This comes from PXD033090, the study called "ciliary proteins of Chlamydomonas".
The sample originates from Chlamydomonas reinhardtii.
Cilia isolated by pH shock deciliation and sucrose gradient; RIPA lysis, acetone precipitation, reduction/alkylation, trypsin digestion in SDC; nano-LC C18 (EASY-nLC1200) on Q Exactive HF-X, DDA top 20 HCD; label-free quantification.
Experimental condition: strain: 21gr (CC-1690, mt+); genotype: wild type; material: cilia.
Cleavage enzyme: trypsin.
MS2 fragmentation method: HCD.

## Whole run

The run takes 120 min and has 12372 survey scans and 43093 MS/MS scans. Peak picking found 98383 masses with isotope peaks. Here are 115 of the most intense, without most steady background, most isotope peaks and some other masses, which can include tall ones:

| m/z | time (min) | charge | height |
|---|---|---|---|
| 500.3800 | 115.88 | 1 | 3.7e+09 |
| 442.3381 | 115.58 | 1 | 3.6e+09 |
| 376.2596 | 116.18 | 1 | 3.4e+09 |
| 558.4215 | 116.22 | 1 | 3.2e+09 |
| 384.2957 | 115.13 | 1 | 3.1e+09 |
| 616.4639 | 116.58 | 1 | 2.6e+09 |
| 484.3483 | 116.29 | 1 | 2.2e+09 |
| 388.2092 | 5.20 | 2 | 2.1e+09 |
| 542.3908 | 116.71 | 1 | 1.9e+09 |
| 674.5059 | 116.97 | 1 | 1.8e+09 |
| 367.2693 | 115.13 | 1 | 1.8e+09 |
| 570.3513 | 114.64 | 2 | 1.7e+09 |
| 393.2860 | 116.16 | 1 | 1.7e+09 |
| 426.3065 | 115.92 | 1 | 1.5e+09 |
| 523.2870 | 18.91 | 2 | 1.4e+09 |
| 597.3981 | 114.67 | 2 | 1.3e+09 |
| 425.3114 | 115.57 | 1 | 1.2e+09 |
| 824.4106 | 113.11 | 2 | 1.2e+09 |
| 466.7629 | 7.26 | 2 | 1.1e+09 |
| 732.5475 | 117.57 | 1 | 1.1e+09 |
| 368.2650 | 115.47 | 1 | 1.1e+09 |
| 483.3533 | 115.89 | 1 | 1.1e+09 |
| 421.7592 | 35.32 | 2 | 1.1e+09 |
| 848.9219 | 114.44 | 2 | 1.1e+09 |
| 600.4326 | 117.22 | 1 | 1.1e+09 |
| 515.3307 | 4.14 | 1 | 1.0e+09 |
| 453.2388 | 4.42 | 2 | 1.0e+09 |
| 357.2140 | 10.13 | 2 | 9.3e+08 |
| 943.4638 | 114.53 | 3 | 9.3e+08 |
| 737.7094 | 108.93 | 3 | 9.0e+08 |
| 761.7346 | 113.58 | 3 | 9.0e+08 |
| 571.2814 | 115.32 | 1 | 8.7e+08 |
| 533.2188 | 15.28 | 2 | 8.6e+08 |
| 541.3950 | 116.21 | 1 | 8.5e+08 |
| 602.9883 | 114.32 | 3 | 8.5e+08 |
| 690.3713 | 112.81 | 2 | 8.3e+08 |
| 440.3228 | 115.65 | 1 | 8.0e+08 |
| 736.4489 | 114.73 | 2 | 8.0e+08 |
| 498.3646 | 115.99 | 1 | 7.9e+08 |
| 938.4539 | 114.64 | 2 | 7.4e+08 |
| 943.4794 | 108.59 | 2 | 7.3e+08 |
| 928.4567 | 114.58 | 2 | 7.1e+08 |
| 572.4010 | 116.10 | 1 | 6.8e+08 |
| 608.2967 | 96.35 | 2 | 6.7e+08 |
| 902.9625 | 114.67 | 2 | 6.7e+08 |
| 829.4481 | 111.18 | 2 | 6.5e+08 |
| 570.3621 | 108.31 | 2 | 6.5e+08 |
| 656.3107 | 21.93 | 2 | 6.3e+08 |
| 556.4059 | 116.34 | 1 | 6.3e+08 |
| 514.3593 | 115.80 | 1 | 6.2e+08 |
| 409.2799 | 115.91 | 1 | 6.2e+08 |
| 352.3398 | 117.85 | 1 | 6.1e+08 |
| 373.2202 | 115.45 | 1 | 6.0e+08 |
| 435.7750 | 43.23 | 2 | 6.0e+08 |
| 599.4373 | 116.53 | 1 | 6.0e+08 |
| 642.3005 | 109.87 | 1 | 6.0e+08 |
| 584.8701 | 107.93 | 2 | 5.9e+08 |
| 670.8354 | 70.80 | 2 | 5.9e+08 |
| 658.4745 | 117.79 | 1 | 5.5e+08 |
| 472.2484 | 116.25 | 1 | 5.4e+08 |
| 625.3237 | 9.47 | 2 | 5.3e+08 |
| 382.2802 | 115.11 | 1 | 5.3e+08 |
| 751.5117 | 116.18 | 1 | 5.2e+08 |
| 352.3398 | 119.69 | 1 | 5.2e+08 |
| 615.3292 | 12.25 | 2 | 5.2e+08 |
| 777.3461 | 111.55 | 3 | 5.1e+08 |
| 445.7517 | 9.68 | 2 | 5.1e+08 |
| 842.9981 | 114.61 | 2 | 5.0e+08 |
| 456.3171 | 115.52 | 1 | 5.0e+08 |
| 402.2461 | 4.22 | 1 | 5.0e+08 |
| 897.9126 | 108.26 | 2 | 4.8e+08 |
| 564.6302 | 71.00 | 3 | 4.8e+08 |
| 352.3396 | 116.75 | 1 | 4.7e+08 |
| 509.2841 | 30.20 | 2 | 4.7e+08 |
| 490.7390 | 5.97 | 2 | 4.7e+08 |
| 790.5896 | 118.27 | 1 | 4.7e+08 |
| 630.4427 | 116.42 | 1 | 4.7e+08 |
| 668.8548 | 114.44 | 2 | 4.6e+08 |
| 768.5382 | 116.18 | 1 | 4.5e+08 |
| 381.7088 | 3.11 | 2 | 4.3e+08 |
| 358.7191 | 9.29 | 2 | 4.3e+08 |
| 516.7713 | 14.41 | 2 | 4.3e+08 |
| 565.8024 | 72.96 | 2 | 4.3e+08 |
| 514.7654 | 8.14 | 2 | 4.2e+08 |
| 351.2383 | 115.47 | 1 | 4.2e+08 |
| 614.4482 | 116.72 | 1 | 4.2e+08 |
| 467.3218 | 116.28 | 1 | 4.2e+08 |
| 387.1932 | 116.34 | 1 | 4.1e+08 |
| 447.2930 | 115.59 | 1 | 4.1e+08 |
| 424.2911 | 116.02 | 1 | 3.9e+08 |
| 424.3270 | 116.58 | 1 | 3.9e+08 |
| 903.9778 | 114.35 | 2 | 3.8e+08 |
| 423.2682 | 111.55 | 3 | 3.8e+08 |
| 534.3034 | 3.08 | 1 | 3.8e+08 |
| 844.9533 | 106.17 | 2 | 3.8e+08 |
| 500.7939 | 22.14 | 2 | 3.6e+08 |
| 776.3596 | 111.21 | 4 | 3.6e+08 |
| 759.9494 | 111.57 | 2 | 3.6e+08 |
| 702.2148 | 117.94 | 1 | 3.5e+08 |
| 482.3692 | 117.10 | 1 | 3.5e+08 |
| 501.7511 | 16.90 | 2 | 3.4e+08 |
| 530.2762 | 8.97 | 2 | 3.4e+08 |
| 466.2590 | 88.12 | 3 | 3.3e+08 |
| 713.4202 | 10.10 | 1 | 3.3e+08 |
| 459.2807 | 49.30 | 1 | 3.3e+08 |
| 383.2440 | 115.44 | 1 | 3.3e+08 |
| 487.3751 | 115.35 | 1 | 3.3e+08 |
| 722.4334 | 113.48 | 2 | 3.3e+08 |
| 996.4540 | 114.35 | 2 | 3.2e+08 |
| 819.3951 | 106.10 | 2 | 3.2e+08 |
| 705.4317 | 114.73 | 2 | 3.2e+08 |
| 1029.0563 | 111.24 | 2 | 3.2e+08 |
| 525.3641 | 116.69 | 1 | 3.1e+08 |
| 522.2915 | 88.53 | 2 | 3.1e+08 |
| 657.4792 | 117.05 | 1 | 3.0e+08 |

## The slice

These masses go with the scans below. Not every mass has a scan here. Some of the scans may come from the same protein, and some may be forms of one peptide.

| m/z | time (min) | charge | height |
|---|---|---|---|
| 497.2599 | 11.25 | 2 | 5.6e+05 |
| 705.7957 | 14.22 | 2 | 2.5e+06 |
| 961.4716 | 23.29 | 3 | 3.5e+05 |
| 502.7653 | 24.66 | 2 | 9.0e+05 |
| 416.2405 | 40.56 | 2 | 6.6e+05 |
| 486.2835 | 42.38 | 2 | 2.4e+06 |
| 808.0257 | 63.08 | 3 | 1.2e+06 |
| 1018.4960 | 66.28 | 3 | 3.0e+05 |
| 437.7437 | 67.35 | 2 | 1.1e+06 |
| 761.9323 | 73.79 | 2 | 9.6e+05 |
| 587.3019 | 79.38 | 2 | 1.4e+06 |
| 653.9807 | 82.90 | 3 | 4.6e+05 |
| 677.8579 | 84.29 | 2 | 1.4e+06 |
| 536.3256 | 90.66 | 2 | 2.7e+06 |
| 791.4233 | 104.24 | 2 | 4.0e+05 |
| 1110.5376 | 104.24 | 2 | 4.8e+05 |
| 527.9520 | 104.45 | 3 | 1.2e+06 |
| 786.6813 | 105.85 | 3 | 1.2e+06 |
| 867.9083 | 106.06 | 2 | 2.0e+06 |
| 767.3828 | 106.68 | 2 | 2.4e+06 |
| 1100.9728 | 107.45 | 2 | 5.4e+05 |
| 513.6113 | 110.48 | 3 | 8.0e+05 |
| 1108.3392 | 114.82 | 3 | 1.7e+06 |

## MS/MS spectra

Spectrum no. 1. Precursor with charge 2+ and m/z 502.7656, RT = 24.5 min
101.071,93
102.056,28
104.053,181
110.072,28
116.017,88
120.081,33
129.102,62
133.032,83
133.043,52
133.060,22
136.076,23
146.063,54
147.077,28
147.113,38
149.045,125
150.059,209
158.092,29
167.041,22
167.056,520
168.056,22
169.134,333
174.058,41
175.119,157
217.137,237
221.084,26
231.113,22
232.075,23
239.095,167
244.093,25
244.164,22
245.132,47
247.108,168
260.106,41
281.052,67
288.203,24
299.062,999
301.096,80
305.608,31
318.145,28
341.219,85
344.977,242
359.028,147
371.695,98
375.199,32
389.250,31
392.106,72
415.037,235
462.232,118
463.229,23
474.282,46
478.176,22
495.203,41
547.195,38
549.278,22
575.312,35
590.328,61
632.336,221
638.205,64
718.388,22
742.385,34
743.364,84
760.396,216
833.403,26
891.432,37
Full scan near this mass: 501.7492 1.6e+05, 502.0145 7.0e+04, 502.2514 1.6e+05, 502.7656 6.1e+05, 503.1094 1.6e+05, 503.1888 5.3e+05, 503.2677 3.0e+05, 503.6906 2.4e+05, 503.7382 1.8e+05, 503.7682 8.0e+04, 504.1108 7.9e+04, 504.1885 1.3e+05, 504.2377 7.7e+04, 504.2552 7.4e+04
Assignment: LMQGLSAER
ID confidence: 0.99
Protein: PhoD-like phosphatase domain-containing protein (CHLRE_01g045150v5, A0A2K3E7N7)
Identified fragments:
mz,ion
175.12,y1
375.20,y3
462.23,y4
575.31,y5
632.34,y6
760.40,y7
891.43,y8
245.13,b2
158.09,y1-17
742.39,y7-18
743.36,y7-17
371.70,y7-18^2
217.14,a2
101.07,imm(Q)
102.06,imm(E)
104.05,imm(M)

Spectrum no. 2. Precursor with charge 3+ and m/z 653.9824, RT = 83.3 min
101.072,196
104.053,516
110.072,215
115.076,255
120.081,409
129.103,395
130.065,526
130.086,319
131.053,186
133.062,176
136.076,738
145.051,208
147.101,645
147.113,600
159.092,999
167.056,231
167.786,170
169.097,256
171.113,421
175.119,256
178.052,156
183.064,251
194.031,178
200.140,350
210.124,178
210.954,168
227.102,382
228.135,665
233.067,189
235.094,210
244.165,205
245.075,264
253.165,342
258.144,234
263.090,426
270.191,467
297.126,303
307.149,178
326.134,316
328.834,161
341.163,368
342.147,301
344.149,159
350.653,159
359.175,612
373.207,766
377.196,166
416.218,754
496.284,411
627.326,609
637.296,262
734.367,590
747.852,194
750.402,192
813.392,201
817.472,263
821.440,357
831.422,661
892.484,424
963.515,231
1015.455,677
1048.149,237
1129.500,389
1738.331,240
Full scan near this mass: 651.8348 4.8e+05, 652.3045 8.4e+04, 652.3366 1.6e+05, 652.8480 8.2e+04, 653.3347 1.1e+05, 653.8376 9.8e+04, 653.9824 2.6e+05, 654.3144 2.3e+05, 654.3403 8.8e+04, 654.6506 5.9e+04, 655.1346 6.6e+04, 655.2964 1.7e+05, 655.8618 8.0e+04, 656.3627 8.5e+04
Assignment: IRPEMWSDNPPTYPEK
ID confidence: 0.99
Protein: Phosphoglycerate mutase-like protein (CHLRE_03g165900v5, A0A2K3DWR3)
Identified fragments:
mz,ion
147.11,y1
373.21,y3
734.37,y6
831.42,y7
416.22,y7^2
270.19,b2
496.28,b4
627.33,b5
813.39,b6
1015.46,b8
1129.50,b9
129.10,y1-18
130.09,y1-17
258.14,y2-18
359.18,y6-17^2
253.17,b2-17
175.12,b3-18^2
227.10,internal-PE
104.05,imm(M)
136.08,imm(Y)
159.09,imm(W)

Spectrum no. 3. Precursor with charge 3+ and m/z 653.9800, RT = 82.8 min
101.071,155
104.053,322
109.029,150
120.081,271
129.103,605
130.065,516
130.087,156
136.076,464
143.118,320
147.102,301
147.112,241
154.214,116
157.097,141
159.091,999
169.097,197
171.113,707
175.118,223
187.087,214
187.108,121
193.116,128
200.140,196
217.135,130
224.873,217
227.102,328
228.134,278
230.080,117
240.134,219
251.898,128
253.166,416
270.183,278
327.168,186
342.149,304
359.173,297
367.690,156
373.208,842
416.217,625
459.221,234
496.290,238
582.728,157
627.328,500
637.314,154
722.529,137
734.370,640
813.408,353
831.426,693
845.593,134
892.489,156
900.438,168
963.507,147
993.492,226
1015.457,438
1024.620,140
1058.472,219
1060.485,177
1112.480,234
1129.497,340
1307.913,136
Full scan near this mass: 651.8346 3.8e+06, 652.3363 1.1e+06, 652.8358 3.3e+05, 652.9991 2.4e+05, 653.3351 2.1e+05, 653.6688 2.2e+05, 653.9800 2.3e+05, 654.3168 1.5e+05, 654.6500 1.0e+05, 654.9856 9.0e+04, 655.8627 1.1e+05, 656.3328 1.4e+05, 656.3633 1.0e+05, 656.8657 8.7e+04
Same precursor as scan 2. Recurring here: that scan's b6, b8, b9, y1, y3, y6, y7 and y7^2.
Assignment: IRPEMWSDNPPTYPEK
ID confidence: 0.99
Protein: Phosphoglycerate mutase-like protein (CHLRE_03g165900v5, A0A2K3DWR3)
Identified fragments:
mz,ion
147.11,y1
373.21,y3
187.11,y3^2
637.31,y5
734.37,y6
367.69,y6^2
831.43,y7
416.22,y7^2
1060.49,y9
496.29,b4
627.33,b5
813.41,b6
900.44,b7
1015.46,b8
1129.50,b9
129.10,y1-18
130.09,y1-17
359.17,y6-17^2
253.17,b2-17
175.12,b3-18^2
240.13,b4-17^2
1112.48,b9-17
227.10,internal-PE
459.22,internal-PPTY
104.05,imm(M)
136.08,imm(Y)
159.09,imm(W)

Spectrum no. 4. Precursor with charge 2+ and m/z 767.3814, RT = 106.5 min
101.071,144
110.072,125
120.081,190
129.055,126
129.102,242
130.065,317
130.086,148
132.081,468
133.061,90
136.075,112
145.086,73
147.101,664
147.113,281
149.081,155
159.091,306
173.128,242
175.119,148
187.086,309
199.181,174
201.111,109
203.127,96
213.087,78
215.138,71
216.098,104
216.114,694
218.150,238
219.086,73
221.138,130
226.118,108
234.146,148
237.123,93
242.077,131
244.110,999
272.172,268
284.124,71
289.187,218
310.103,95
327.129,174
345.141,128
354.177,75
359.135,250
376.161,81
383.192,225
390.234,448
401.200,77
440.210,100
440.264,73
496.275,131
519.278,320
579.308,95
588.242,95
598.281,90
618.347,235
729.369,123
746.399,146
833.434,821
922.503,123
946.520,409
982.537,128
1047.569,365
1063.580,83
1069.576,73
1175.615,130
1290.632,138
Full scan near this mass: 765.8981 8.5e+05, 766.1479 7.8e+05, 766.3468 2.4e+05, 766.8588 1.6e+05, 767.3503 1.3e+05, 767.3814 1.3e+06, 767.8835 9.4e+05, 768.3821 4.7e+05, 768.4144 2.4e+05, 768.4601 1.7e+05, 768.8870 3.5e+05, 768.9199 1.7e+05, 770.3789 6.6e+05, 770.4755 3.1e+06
Assignment: GWDQTLSQVETAAK
ID confidence: 0.99
Protein: PhoD-like phosphatase domain-containing protein (CHLRE_01g045150v5, A0A2K3E7N7)
Identified fragments:
mz,ion
147.11,y1
218.15,y2
289.19,y3
390.23,y4
519.28,y5
618.35,y6
746.40,y7
833.43,y8
946.52,y9
1047.57,y10
244.11,b2
359.14,b3
588.24,b5
129.10,y1-18
130.09,y1-17
579.31,y11-18^2
216.11,a2
215.14,internal-TL
216.10,internal-SQ
327.13,internal-DQT-18
345.14,internal-DQT
401.20,internal-VETA
101.07,imm(Q)
159.09,imm(W)

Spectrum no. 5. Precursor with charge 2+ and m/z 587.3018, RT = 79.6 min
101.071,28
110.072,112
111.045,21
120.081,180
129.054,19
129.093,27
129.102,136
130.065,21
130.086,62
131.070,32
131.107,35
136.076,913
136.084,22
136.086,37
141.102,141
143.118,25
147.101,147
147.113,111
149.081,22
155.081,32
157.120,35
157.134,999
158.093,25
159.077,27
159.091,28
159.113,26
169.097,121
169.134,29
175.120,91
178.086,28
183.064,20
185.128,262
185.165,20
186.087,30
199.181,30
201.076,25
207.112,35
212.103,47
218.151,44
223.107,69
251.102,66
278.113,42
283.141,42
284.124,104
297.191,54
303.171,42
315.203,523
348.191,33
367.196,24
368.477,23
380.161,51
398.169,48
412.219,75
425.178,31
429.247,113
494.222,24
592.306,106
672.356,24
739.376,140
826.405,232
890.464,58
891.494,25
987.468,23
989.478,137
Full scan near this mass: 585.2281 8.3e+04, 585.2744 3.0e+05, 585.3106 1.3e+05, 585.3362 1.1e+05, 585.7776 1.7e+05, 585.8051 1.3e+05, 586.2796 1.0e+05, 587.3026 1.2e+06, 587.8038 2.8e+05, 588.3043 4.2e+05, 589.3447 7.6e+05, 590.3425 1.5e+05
Assignment: AIYSFYNPAK
ID confidence: 0.99
Protein: Hydroxyproline-rich cell wall protein (CHLRE_16g693600v5, A0A2K3CSD7)
Identified fragments:
mz,ion
147.11,y1
218.15,y2
315.20,y3
429.25,y4
592.31,y5
739.38,y6
826.41,y7
989.48,y8
185.13,b2
348.19,b3
129.10,y1-18
130.09,y1-17
297.19,y3-18
412.22,y4-17
157.13,a2
141.10,internal-PA-28
169.10,internal-PA
212.10,internal-NP
223.11,internal-YS-28
251.10,internal-YS
278.11,internal-YN
283.14,internal-NPA
380.16,internal-YSF-18
398.17,internal-YSF
120.08,imm(F)
136.08,imm(Y)

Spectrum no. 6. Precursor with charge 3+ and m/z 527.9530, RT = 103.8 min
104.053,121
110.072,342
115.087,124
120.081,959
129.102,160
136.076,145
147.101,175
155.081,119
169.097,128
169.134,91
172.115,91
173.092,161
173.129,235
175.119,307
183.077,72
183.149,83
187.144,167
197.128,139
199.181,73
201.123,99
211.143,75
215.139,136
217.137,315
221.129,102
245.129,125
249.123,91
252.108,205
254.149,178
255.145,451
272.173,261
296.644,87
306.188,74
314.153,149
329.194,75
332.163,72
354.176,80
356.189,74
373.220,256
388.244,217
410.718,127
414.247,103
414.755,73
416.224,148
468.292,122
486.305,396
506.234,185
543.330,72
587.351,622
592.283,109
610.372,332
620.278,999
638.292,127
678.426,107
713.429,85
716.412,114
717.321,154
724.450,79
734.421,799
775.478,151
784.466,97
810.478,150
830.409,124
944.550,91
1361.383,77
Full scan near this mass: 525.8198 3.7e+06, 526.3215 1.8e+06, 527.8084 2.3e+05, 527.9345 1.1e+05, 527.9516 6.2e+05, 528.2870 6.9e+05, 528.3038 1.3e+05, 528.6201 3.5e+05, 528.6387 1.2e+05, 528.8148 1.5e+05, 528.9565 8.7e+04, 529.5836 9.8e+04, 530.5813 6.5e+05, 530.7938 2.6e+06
Assignment: EASVHNPLFTLTPR
ID confidence: 0.99
Protein: Uncharacterized protein (CHLRE_16g679700v5, A0A2K3CV68)
Identified fragments:
mz,ion
175.12,y1
272.17,y2
373.22,y3
486.31,y4
587.35,y5
734.42,y6
944.55,y8
638.29,b6
255.15,y2-17
468.29,y4-18
716.41,y6-18
183.08,b2-18
506.23,b5-18
620.28,b6-18
830.41,b8-18
173.09,a2
183.15,internal-PL-28
187.14,internal-TL-28
197.13,internal-TL-18
211.14,internal-PL
215.14,internal-TL
221.13,internal-FT-28
249.12,internal-FT
252.11,internal-HN
110.07,imm(H)
120.08,imm(F)

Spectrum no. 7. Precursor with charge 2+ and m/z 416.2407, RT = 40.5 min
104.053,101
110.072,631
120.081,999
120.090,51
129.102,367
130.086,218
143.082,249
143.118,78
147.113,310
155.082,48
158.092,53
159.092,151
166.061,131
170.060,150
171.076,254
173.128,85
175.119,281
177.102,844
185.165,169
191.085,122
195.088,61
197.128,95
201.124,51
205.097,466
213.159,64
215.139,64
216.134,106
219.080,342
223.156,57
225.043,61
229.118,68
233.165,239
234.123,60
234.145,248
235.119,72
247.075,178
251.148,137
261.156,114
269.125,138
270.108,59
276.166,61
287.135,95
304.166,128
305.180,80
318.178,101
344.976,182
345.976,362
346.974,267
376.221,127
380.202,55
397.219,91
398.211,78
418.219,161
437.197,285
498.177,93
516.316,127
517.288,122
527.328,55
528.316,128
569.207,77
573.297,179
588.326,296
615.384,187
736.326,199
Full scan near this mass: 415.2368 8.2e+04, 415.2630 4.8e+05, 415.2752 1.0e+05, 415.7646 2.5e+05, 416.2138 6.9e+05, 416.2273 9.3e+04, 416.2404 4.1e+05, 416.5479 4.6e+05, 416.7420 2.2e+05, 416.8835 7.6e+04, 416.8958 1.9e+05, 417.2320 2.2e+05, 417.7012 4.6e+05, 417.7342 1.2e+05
Assignment: GFVIPGNK
ID confidence: 0.95
Protein: Hydroxyproline-rich cell wall protein (CHLRE_16g693600v5, A0A2K3CSD7)
Identified fragments:
mz,ion
147.11,y1
261.16,y2
318.18,y3
528.32,y5
205.10,b2
304.17,b3
129.10,y1-18
130.09,y1-17
397.22,y4-18
177.10,a2
269.13,internal-PGN
120.08,imm(F)

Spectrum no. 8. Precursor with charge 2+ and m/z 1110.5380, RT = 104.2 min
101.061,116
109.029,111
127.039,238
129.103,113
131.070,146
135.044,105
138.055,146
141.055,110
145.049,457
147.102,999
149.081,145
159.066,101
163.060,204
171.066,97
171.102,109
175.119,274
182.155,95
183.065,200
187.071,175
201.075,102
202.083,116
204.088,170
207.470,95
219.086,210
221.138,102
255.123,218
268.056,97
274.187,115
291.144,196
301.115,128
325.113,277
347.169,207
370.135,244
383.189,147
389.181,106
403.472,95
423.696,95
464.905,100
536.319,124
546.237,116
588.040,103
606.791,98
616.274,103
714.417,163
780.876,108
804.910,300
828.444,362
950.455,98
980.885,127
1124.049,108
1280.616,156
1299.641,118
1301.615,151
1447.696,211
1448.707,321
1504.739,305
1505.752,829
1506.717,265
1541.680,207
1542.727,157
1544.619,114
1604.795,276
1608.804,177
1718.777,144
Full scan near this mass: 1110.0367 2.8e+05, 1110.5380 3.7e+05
Assignment: GENSIDVGPADSAEQNVYVVR via the M+1 peak
ID confidence: 0.85
Next best: something else (confidence 0.15)
Protein: Phosphoglycerate mutase-like protein (CHLRE_03g165900v5, A0A2K3DWR3)
Identified fragments:
mz,ion
175.12,y1
274.19,y2
536.32,y4
1504.74,y14
187.07,b2
301.12,b3
370.14,b4-18
1505.75,y14 iso1

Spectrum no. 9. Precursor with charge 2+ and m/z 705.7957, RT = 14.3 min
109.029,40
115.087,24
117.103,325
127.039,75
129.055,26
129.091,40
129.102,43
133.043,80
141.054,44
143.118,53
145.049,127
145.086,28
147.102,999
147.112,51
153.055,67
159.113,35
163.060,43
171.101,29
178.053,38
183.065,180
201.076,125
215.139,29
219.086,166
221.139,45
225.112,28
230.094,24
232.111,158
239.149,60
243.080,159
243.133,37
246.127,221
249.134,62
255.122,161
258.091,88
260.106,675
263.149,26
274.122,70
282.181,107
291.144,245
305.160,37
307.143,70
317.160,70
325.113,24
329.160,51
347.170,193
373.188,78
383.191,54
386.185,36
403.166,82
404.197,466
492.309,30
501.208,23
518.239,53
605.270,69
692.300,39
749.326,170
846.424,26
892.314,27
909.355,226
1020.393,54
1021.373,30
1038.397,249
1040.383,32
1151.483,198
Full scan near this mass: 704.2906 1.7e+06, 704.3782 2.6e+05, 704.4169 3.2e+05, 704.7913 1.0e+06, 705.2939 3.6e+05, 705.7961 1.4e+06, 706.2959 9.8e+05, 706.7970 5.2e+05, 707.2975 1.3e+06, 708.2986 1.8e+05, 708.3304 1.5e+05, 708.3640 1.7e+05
Assignment: VC(+57.02)IEC(+57.02)GSSNPC(+57.02)K
ID confidence: 0.99
Protein: Uncharacterized protein (CHLRE_13g575701v5, A8HT55)
Identified fragments:
mz,ion
147.11,y1
307.14,y2
404.20,y3
518.24,y4
605.27,y5
692.30,y6
749.33,y7
909.36,y8
1038.40,y9
1151.48,y10
260.11,b2
373.19,b3
129.10,y1-18
386.19,y3-18
501.21,y4-17
1020.39,y9-18
1021.37,y9-17
232.11,a2
403.17,internal-C(+57.02)IE
133.04,imm(C(cam))

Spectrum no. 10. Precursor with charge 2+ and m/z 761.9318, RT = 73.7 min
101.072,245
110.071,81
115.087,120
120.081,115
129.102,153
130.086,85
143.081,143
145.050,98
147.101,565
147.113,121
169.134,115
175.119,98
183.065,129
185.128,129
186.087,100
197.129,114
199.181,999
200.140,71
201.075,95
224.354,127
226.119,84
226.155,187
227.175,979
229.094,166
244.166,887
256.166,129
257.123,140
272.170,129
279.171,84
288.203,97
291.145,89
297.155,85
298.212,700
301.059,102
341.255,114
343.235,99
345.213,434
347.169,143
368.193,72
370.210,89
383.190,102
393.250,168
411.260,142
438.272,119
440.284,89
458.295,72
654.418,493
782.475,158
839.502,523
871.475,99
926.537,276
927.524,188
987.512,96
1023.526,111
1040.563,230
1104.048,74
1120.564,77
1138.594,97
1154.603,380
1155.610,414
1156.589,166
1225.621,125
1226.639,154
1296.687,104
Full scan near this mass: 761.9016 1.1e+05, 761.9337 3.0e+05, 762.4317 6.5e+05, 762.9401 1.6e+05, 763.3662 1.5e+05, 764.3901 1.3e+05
Assignment: LLAANNSGGAPVLTPK
ID confidence: 0.99
Protein: PhoD-like phosphatase domain-containing protein (CHLRE_01g045150v5, A0A2K3E7N7)
Identified fragments:
mz,ion
147.11,y1
244.17,y2
345.21,y3
458.30,y4
654.42,y6
782.48,y8
839.50,y9
926.54,y10
1040.56,y11
1154.60,y12
1296.69,y14
227.18,b2
298.21,b3
129.10,y1-18
130.09,y1-17
226.16,y2-18
440.28,y4-18
199.18,a2
115.09,internal-AA-28
143.08,internal-AA
169.13,internal-PV-28
185.13,internal-LA
186.09,internal-AN
197.13,internal-PV
226.12,internal-GAP
229.09,internal-NN
256.17,internal-LAA
257.12,internal-AAN
370.21,internal-LAAN
411.26,internal-PVLT
1155.61,y12 iso1

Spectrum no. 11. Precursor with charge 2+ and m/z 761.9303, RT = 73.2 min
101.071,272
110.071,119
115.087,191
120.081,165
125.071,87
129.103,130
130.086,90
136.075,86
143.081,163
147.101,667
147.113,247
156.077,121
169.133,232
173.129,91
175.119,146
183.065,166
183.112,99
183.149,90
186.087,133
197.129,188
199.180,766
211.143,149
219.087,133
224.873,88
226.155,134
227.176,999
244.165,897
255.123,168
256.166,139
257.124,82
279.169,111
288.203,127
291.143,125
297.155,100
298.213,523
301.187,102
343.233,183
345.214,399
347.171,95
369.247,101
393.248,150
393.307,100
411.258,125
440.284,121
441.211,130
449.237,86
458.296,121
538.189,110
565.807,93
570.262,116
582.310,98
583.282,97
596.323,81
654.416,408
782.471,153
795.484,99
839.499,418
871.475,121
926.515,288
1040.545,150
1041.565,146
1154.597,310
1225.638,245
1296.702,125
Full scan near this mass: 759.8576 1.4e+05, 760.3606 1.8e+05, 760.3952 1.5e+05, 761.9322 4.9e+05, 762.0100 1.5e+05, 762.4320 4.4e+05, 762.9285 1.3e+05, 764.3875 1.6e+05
The same precursor as scan 10. Recurring here: that scan's y2, y3, y4, y6, y8, y9, y12 and y14.
Assignment: LLAANNSGGAPVLTPK
ID confidence: 0.90
Protein: PhoD-like phosphatase domain-containing protein (CHLRE_01g045150v5, A0A2K3E7N7)
Identified fragments:
mz,ion
147.11,y1
244.17,y2
345.21,y3
458.30,y4
654.42,y6
782.47,y8
839.50,y9
926.52,y10
1154.60,y12
1225.64,y13
1296.70,y14
227.18,b2
298.21,b3
369.25,b4
129.10,y1-18
130.09,y1-17
226.16,y2-18
440.28,y4-18
199.18,a2
115.09,internal-AA-28
143.08,internal-AA
169.13,internal-PV-28
186.09,internal-AN
197.13,internal-PV
256.17,internal-LAA
257.12,internal-AAN
411.26,internal-PVLT

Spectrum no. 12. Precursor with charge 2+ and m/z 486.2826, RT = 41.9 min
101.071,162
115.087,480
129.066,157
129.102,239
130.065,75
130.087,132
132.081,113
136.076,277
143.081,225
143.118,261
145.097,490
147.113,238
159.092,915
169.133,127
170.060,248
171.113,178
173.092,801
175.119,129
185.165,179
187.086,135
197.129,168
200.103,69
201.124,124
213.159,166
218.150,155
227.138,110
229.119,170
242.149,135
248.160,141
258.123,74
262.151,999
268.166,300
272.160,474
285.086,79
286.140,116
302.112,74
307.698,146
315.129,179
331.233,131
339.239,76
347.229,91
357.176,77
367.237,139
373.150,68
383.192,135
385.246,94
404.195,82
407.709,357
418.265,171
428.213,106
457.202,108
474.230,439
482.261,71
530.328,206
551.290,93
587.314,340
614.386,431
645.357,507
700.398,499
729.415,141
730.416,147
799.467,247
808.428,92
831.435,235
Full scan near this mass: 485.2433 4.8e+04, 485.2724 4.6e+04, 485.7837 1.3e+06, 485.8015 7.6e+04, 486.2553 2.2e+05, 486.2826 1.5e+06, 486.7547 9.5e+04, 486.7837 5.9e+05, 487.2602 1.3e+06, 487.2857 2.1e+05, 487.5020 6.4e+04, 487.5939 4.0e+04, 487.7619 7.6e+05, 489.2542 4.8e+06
Assignment: TAVLLPDSR
ID confidence: 0.99
Protein: PhoD-like phosphatase domain-containing protein (CHLRE_01g045150v5, A0A2K3E7N7)
Identified fragments:
mz,ion
175.12,y1
262.15,y2
474.23,y4
587.31,y5
700.40,y6
799.47,y7
173.09,b2
272.16,b3
385.25,b4
457.20,y4-17
367.24,b4-18
145.10,a2
Another precursor seems to contribute: AGLDPVAVTK [z=2] - b2 129.07, y1 147.11, b3 242.15, y2 248.16, y3 347.23, b4 357.18, y4 418.27, y6 614.39, y7 729.42

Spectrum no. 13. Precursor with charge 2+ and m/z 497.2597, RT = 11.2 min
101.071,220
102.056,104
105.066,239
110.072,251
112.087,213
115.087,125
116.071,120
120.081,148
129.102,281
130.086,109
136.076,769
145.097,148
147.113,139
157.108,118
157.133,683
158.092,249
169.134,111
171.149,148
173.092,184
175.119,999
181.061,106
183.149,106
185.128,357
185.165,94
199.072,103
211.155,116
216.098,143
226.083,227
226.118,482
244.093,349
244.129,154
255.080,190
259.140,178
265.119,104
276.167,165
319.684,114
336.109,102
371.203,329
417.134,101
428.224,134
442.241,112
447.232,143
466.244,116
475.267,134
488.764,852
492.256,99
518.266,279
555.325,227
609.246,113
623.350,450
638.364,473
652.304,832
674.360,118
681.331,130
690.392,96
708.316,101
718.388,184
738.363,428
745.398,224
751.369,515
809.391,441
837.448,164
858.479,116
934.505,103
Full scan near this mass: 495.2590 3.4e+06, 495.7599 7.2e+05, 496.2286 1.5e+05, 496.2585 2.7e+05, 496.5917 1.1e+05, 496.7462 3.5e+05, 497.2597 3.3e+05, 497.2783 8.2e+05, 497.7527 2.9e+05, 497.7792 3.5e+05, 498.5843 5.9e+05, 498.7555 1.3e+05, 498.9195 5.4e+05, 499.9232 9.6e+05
Assignment: ALAGYAANSR
ID confidence: 0.99
Protein: Uncharacterized protein (CHLRE_16g679700v5, A0A2K3CV68)
Identified fragments:
mz,ion
175.12,y1
447.23,y4
518.27,y5
681.33,y6
809.39,y8
185.13,b2
157.11,y1-18
158.09,y1-17
157.13,a2
112.09,imm(R-17)
136.08,imm(Y)

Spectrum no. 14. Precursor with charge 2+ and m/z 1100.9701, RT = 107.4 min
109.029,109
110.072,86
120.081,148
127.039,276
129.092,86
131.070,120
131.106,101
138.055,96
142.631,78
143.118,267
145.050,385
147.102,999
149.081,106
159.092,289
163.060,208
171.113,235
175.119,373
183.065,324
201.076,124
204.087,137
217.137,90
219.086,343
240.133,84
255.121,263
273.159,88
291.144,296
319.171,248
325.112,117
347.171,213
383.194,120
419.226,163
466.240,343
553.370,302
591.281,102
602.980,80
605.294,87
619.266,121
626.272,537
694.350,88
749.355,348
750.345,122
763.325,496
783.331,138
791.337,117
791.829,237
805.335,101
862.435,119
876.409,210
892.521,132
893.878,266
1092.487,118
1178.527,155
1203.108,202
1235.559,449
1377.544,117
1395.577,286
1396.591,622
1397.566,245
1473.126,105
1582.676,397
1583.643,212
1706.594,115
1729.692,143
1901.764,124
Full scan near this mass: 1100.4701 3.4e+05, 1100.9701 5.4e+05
Assignment: AVEDGFWC(+57.02)GSSQLHC(+57.02)FGSR via the M+1 peak
ID confidence: 0.75
Next best: AVEDGFWC(+57.02)GSSQ(+0.98)LHC(+57.02)FGSR (confidence 0.10); something else (confidence 0.15)
Deamidation and a 13C precursor both add about 1 Da.
Protein: PhoD-like phosphatase domain-containing protein (CHLRE_01g045150v5, A0A2K3E7N7)
Identified fragments, taking the likeliest candidate:
mz,ion
175.12,y1
319.17,y3
466.24,y4
626.27,y5
763.33,y6
876.41,y7
1178.53,y10
1235.56,y11
1395.58,y12
791.34,y13^2
171.11,b2
619.27,b6
143.12,a2
110.07,imm(H)
120.08,imm(F)
159.09,imm(W)
1396.59,y12 iso1

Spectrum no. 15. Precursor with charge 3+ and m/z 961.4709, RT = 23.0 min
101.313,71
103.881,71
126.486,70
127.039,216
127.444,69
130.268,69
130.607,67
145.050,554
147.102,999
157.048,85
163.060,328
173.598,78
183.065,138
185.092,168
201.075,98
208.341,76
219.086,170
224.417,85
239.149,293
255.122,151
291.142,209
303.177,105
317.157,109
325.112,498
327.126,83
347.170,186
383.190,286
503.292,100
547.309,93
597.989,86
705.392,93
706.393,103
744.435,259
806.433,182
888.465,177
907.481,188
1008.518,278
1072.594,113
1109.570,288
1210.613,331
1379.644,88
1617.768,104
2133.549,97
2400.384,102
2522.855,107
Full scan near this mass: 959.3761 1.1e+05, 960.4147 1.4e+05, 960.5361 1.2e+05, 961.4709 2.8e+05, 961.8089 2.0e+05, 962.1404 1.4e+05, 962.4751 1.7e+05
Assignment: AAPGHTTTTTTTTSTGNATTTTTTTTVGAR
ID confidence: 0.90
Protein: Uncharacterized protein (CHLRE_16g679700v5, A0A2K3CV68)
Identified fragments:
mz,ion
303.18,y3
503.29,y5
705.39,y7
806.43,y8
907.48,y9
1008.52,y10
1109.57,y11
1210.61,y12

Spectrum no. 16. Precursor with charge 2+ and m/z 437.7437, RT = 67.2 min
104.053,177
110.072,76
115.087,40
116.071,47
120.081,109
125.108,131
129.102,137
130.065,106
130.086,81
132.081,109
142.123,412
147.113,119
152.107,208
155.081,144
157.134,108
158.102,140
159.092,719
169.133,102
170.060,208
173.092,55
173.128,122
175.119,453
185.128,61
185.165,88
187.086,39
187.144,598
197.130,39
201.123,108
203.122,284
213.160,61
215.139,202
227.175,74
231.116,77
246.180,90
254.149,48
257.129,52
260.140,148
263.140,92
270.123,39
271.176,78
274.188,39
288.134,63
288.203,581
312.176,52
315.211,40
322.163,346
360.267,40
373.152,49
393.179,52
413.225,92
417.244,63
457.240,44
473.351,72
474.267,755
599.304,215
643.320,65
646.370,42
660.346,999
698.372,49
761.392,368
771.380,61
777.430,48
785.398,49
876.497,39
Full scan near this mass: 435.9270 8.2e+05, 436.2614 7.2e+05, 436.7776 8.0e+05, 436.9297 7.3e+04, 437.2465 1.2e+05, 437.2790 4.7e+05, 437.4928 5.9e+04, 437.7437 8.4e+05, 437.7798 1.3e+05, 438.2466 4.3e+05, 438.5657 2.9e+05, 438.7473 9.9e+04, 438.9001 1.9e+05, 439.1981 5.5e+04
Assignment: LTWGELR
ID confidence: 0.99
Protein: PhoD-like phosphatase domain-containing protein (CHLRE_01g045150v5, A0A2K3E7N7)
Identified fragments:
mz,ion
175.12,y1
288.20,y2
417.24,y3
474.27,y4
660.35,y5
761.39,y6
215.14,b2
271.18,y2-17
457.24,y4-17
643.32,y5-17
322.16,y5-17^2
197.13,b2-18
187.14,a2
260.14,internal-TW-28
270.12,internal-TW-18
288.13,internal-TW
373.15,internal-WGE
159.09,imm(W)

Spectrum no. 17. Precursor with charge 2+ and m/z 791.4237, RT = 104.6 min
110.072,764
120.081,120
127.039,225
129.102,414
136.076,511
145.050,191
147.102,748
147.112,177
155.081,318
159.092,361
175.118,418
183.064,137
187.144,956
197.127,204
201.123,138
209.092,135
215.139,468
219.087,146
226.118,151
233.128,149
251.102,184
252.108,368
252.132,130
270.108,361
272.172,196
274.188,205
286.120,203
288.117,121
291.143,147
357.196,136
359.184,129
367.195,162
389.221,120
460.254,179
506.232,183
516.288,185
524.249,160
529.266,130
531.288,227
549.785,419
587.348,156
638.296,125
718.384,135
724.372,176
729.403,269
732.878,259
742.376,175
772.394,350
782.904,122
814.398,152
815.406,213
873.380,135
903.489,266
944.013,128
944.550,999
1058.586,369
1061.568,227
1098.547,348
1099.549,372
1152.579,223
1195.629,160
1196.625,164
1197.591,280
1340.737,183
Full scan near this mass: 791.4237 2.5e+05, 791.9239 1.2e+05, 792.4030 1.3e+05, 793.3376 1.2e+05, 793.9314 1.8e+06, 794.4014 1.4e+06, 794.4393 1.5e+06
The same neutral mass as scan 6, in a different charge state. Shared peaks include that scan's b6, y1, y2, y5 and y8.
Assignment: EASVHNPLFTLTPR
ID confidence: 0.90
Protein: Uncharacterized protein (CHLRE_16g679700v5, A0A2K3CV68)
Identified fragments:
mz,ion
175.12,y1
272.17,y2
587.35,y5
944.55,y8
1058.59,y9
288.12,b3
524.25,b5
638.30,b6
718.38,y13-17^2
270.11,b3-18
506.23,b5-18
782.90,precursor-17^2
110.07,imm(H)
120.08,imm(F)

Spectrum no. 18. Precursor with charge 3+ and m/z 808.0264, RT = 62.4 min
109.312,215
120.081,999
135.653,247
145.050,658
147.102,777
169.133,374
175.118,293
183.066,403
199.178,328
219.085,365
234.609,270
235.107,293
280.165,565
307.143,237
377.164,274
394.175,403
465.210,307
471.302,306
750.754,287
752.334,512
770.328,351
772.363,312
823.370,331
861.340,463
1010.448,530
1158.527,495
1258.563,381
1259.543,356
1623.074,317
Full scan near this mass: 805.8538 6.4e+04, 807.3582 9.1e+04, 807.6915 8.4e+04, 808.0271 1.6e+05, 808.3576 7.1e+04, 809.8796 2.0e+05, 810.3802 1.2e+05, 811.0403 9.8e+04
Assignment: unknown

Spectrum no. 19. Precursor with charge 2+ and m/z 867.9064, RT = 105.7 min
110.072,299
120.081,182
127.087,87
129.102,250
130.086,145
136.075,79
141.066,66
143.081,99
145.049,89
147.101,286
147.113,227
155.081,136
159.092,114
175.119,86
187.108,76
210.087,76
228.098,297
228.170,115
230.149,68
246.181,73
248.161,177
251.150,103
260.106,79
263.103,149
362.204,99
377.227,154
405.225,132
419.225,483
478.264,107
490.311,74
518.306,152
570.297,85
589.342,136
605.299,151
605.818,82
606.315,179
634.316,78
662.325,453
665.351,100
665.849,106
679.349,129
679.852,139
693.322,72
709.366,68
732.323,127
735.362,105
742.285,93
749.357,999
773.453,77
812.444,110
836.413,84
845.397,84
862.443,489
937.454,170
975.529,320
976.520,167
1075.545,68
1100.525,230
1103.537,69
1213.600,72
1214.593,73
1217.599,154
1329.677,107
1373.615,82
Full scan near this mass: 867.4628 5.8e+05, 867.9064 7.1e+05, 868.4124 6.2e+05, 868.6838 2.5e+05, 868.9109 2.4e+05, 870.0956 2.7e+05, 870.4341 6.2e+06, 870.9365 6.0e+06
Assignment: FDVC(+57.02)LYTTTAASETR
ID confidence: 0.90
Protein: Hydroxyproline-rich cell wall protein (CHLRE_16g693600v5, A0A2K3CSD7)
Identified fragments:
mz,ion
175.12,y1
634.32,y6
735.36,y7
836.41,y8
937.45,y9
1100.53,y10
1213.60,y11
1373.62,y12
263.10,b2
120.08,imm(F)
136.08,imm(Y)
1214.59,y11 iso1

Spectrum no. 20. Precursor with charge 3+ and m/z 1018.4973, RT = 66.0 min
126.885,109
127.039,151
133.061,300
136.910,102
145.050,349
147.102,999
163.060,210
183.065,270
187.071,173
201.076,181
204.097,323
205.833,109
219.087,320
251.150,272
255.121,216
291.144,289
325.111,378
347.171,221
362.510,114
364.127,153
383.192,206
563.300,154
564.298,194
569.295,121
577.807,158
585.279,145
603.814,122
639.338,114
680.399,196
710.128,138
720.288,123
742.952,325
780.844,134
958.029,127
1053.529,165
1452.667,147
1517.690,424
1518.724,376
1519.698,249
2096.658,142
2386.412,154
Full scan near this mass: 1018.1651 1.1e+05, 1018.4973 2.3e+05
Assignment: unknown

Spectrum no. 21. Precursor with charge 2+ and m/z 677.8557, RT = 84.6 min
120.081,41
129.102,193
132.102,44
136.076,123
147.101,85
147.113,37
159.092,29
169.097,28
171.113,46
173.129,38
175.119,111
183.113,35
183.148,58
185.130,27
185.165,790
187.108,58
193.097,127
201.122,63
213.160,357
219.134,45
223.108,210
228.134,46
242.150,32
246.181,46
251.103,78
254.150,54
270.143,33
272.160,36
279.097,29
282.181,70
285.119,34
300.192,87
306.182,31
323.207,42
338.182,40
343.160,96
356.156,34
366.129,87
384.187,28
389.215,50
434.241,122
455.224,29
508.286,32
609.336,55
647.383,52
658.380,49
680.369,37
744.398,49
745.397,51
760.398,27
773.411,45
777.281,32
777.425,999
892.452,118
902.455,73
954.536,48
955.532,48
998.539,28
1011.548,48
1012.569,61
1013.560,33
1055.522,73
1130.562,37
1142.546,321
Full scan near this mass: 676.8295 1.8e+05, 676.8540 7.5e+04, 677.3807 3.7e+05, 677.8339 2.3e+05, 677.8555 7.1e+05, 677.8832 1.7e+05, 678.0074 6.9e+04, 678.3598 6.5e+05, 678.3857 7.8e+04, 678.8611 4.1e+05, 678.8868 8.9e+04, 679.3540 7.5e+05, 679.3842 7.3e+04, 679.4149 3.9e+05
Assignment: LVSYDPATGIYR
ID confidence: 0.99
Protein: PhoD-like phosphatase domain-containing protein (CHLRE_01g045150v5, A0A2K3E7N7)
Identified fragments:
mz,ion
175.12,y1
338.18,y2
508.29,y4
609.34,y5
680.37,y6
777.43,y7
389.22,y7^2
892.45,y8
1055.52,y9
1142.55,y10
213.16,b2
300.19,b3
434.24,y3-17
760.40,y7-17
282.18,b3-18
185.17,a2
169.10,internal-PA
171.11,internal-GI
187.11,internal-VS
223.11,internal-SY-28
251.10,internal-SY
254.15,internal-TGI-18
270.14,internal-PAT
272.16,internal-TGI
279.10,internal-YD
366.13,internal-SYD
136.08,imm(Y)

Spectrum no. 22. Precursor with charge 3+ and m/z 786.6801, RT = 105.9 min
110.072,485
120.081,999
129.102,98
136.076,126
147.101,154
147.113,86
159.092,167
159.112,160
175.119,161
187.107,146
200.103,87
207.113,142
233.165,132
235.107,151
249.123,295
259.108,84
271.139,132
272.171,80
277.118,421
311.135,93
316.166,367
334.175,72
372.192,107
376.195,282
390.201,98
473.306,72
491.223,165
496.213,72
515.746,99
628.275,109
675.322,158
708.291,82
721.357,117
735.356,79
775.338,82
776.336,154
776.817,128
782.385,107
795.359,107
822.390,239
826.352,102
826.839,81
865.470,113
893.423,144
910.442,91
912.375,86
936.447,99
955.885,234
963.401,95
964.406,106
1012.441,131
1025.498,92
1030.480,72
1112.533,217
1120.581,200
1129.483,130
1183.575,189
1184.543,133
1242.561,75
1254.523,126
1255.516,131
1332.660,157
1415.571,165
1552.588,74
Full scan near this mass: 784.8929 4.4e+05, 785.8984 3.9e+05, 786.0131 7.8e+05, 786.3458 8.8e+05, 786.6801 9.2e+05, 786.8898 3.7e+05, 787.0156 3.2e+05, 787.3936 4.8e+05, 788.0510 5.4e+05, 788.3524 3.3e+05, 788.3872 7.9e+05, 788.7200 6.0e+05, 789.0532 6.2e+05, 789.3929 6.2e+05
Assignment: VSFLSGDVHC(+57.02)AGYGMFHDSGGR via the M+2 peak
ID confidence: 0.90
Protein: PhoD-like phosphatase domain-containing protein (CHLRE_01g045150v5, A0A2K3E7N7)
Identified fragments:
mz,ion
175.12,y1
376.20,y4
491.22,y5
628.28,y6
775.34,y7
963.40,y9
1254.52,y12
187.11,b2
334.18,b3
316.17,b3-18
159.11,a2
110.07,imm(H)
120.08,imm(F)
136.08,imm(Y)
776.34,y7 iso1
964.41,y9 iso1
1255.52,y12 iso1

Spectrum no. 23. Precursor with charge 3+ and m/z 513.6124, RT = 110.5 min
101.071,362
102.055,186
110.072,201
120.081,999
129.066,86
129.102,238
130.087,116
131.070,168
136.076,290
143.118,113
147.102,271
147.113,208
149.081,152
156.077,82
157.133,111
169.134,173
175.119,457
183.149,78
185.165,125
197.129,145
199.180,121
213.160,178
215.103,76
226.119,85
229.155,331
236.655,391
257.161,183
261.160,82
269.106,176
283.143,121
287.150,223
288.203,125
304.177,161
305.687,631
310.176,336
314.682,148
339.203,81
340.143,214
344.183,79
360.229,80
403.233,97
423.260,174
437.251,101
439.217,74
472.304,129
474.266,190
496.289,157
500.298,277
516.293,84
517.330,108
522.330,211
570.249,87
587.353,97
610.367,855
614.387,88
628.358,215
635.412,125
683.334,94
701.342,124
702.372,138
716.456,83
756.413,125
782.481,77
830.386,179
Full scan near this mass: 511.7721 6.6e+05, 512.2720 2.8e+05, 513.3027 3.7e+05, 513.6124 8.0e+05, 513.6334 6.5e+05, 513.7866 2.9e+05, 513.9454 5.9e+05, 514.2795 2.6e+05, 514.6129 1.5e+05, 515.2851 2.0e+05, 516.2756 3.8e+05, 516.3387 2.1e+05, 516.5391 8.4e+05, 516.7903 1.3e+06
Assignment: MHAFTLEVPPLQR
ID confidence: 0.99
Protein: PhoD-like phosphatase domain-containing protein (CHLRE_01g045150v5, A0A2K3E7N7)
Identified fragments:
mz,ion
175.12,y1
257.16,y4^2
610.37,y5
305.69,y5^2
269.11,b2
340.14,b3
701.34,b6
830.39,b7
496.29,y4-17
570.25,b5-18
683.33,b6-18
339.20,internal-PLQ
344.18,internal-TLE
101.07,imm(Q)
102.06,imm(E)
110.07,imm(H)
120.08,imm(F)

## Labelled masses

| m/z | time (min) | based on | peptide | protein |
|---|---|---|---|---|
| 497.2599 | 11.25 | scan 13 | ALAGYAANSR | Uncharacterized protein (A0A2K3CV68) |
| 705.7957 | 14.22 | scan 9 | VC(+57.02)IEC(+57.02)GSSNPC(+57.02)K | Uncharacterized protein (A8HT55) |
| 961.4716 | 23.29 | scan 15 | AAPGHTTTTTTTTSTGNATTTTTTTTVGAR | Uncharacterized protein (A0A2K3CV68) |
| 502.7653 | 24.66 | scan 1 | LMQGLSAER | PhoD-like phosphatase domain-containing protein (A0A2K3E7N7) |
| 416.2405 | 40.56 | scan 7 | GFVIPGNK | Hydroxyproline-rich cell wall protein (A0A2K3CSD7) |
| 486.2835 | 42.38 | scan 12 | TAVLLPDSR | PhoD-like phosphatase domain-containing protein (A0A2K3E7N7) |
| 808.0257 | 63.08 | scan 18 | unknown | - |
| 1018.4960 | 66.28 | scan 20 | unknown | - |
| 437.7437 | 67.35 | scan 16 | LTWGELR | PhoD-like phosphatase domain-containing protein (A0A2K3E7N7) |
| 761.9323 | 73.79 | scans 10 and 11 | LLAANNSGGAPVLTPK | PhoD-like phosphatase domain-containing protein (A0A2K3E7N7) |
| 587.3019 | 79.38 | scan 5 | AIYSFYNPAK | Hydroxyproline-rich cell wall protein (A0A2K3CSD7) |
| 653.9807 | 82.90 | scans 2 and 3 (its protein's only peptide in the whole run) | IRPEMWSDNPPTYPEK | Phosphoglycerate mutase-like protein (A0A2K3DWR3) (rests on one peptide) |
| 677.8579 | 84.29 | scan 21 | LVSYDPATGIYR | PhoD-like phosphatase domain-containing protein (A0A2K3E7N7) |
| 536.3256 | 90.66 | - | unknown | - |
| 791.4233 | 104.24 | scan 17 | EASVHNPLFTLTPR | Uncharacterized protein (A0A2K3CV68) |
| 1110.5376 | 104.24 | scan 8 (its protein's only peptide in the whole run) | GENSIDVGPADSAEQNVYVVR via the M+1 peak | Phosphoglycerate mutase-like protein (A0A2K3DWR3) (rests on one peptide) |
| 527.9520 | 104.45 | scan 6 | EASVHNPLFTLTPR | Uncharacterized protein (A0A2K3CV68) |
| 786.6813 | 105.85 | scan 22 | VSFLSGDVHC(+57.02)AGYGMFHDSGGR via the M+2 peak | PhoD-like phosphatase domain-containing protein (A0A2K3E7N7) |
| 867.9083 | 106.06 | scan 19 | FDVC(+57.02)LYTTTAASETR | Hydroxyproline-rich cell wall protein (A0A2K3CSD7) |
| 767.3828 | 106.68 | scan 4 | GWDQTLSQVETAAK | PhoD-like phosphatase domain-containing protein (A0A2K3E7N7) |
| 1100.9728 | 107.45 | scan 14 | AVEDGFWC(+57.02)GSSQLHC(+57.02)FGSR via the M+1 peak (uncertain) | PhoD-like phosphatase domain-containing protein (A0A2K3E7N7) |
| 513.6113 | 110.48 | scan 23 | MHAFTLEVPPLQR | PhoD-like phosphatase domain-containing protein (A0A2K3E7N7) |
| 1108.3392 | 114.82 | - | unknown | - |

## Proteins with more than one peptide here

- Scans 1, 4, 10, 11, 12, 14, 16, 21, 22 and 23: 9 peptides of PhoD-like phosphatase domain-containing protein (CHLRE_01g045150v5, A0A2K3E7N7). These scans cover residues 40-51, 66-88, 216-229, 317-344, 452-460, 464-485 and 622-634 of its 634 residues.
- Scans 2, 3 and 8: 2 peptides of Phosphoglycerate mutase-like protein (CHLRE_03g165900v5, A0A2K3DWR3). These scans cover residues 40-60 and 193-208 of its 304 residues.
- Scans 5, 7 and 19: 3 peptides of Hydroxyproline-rich cell wall protein (CHLRE_16g693600v5, A0A2K3CSD7). These scans cover residues 20-34, 67-74 and 176-185 of its 385 residues.
- Scans 6, 13, 15 and 17: 3 peptides of Uncharacterized protein (CHLRE_16g679700v5, A0A2K3CV68). These scans cover residues 182-195, 218-227 and 665-694 of its 695 residues.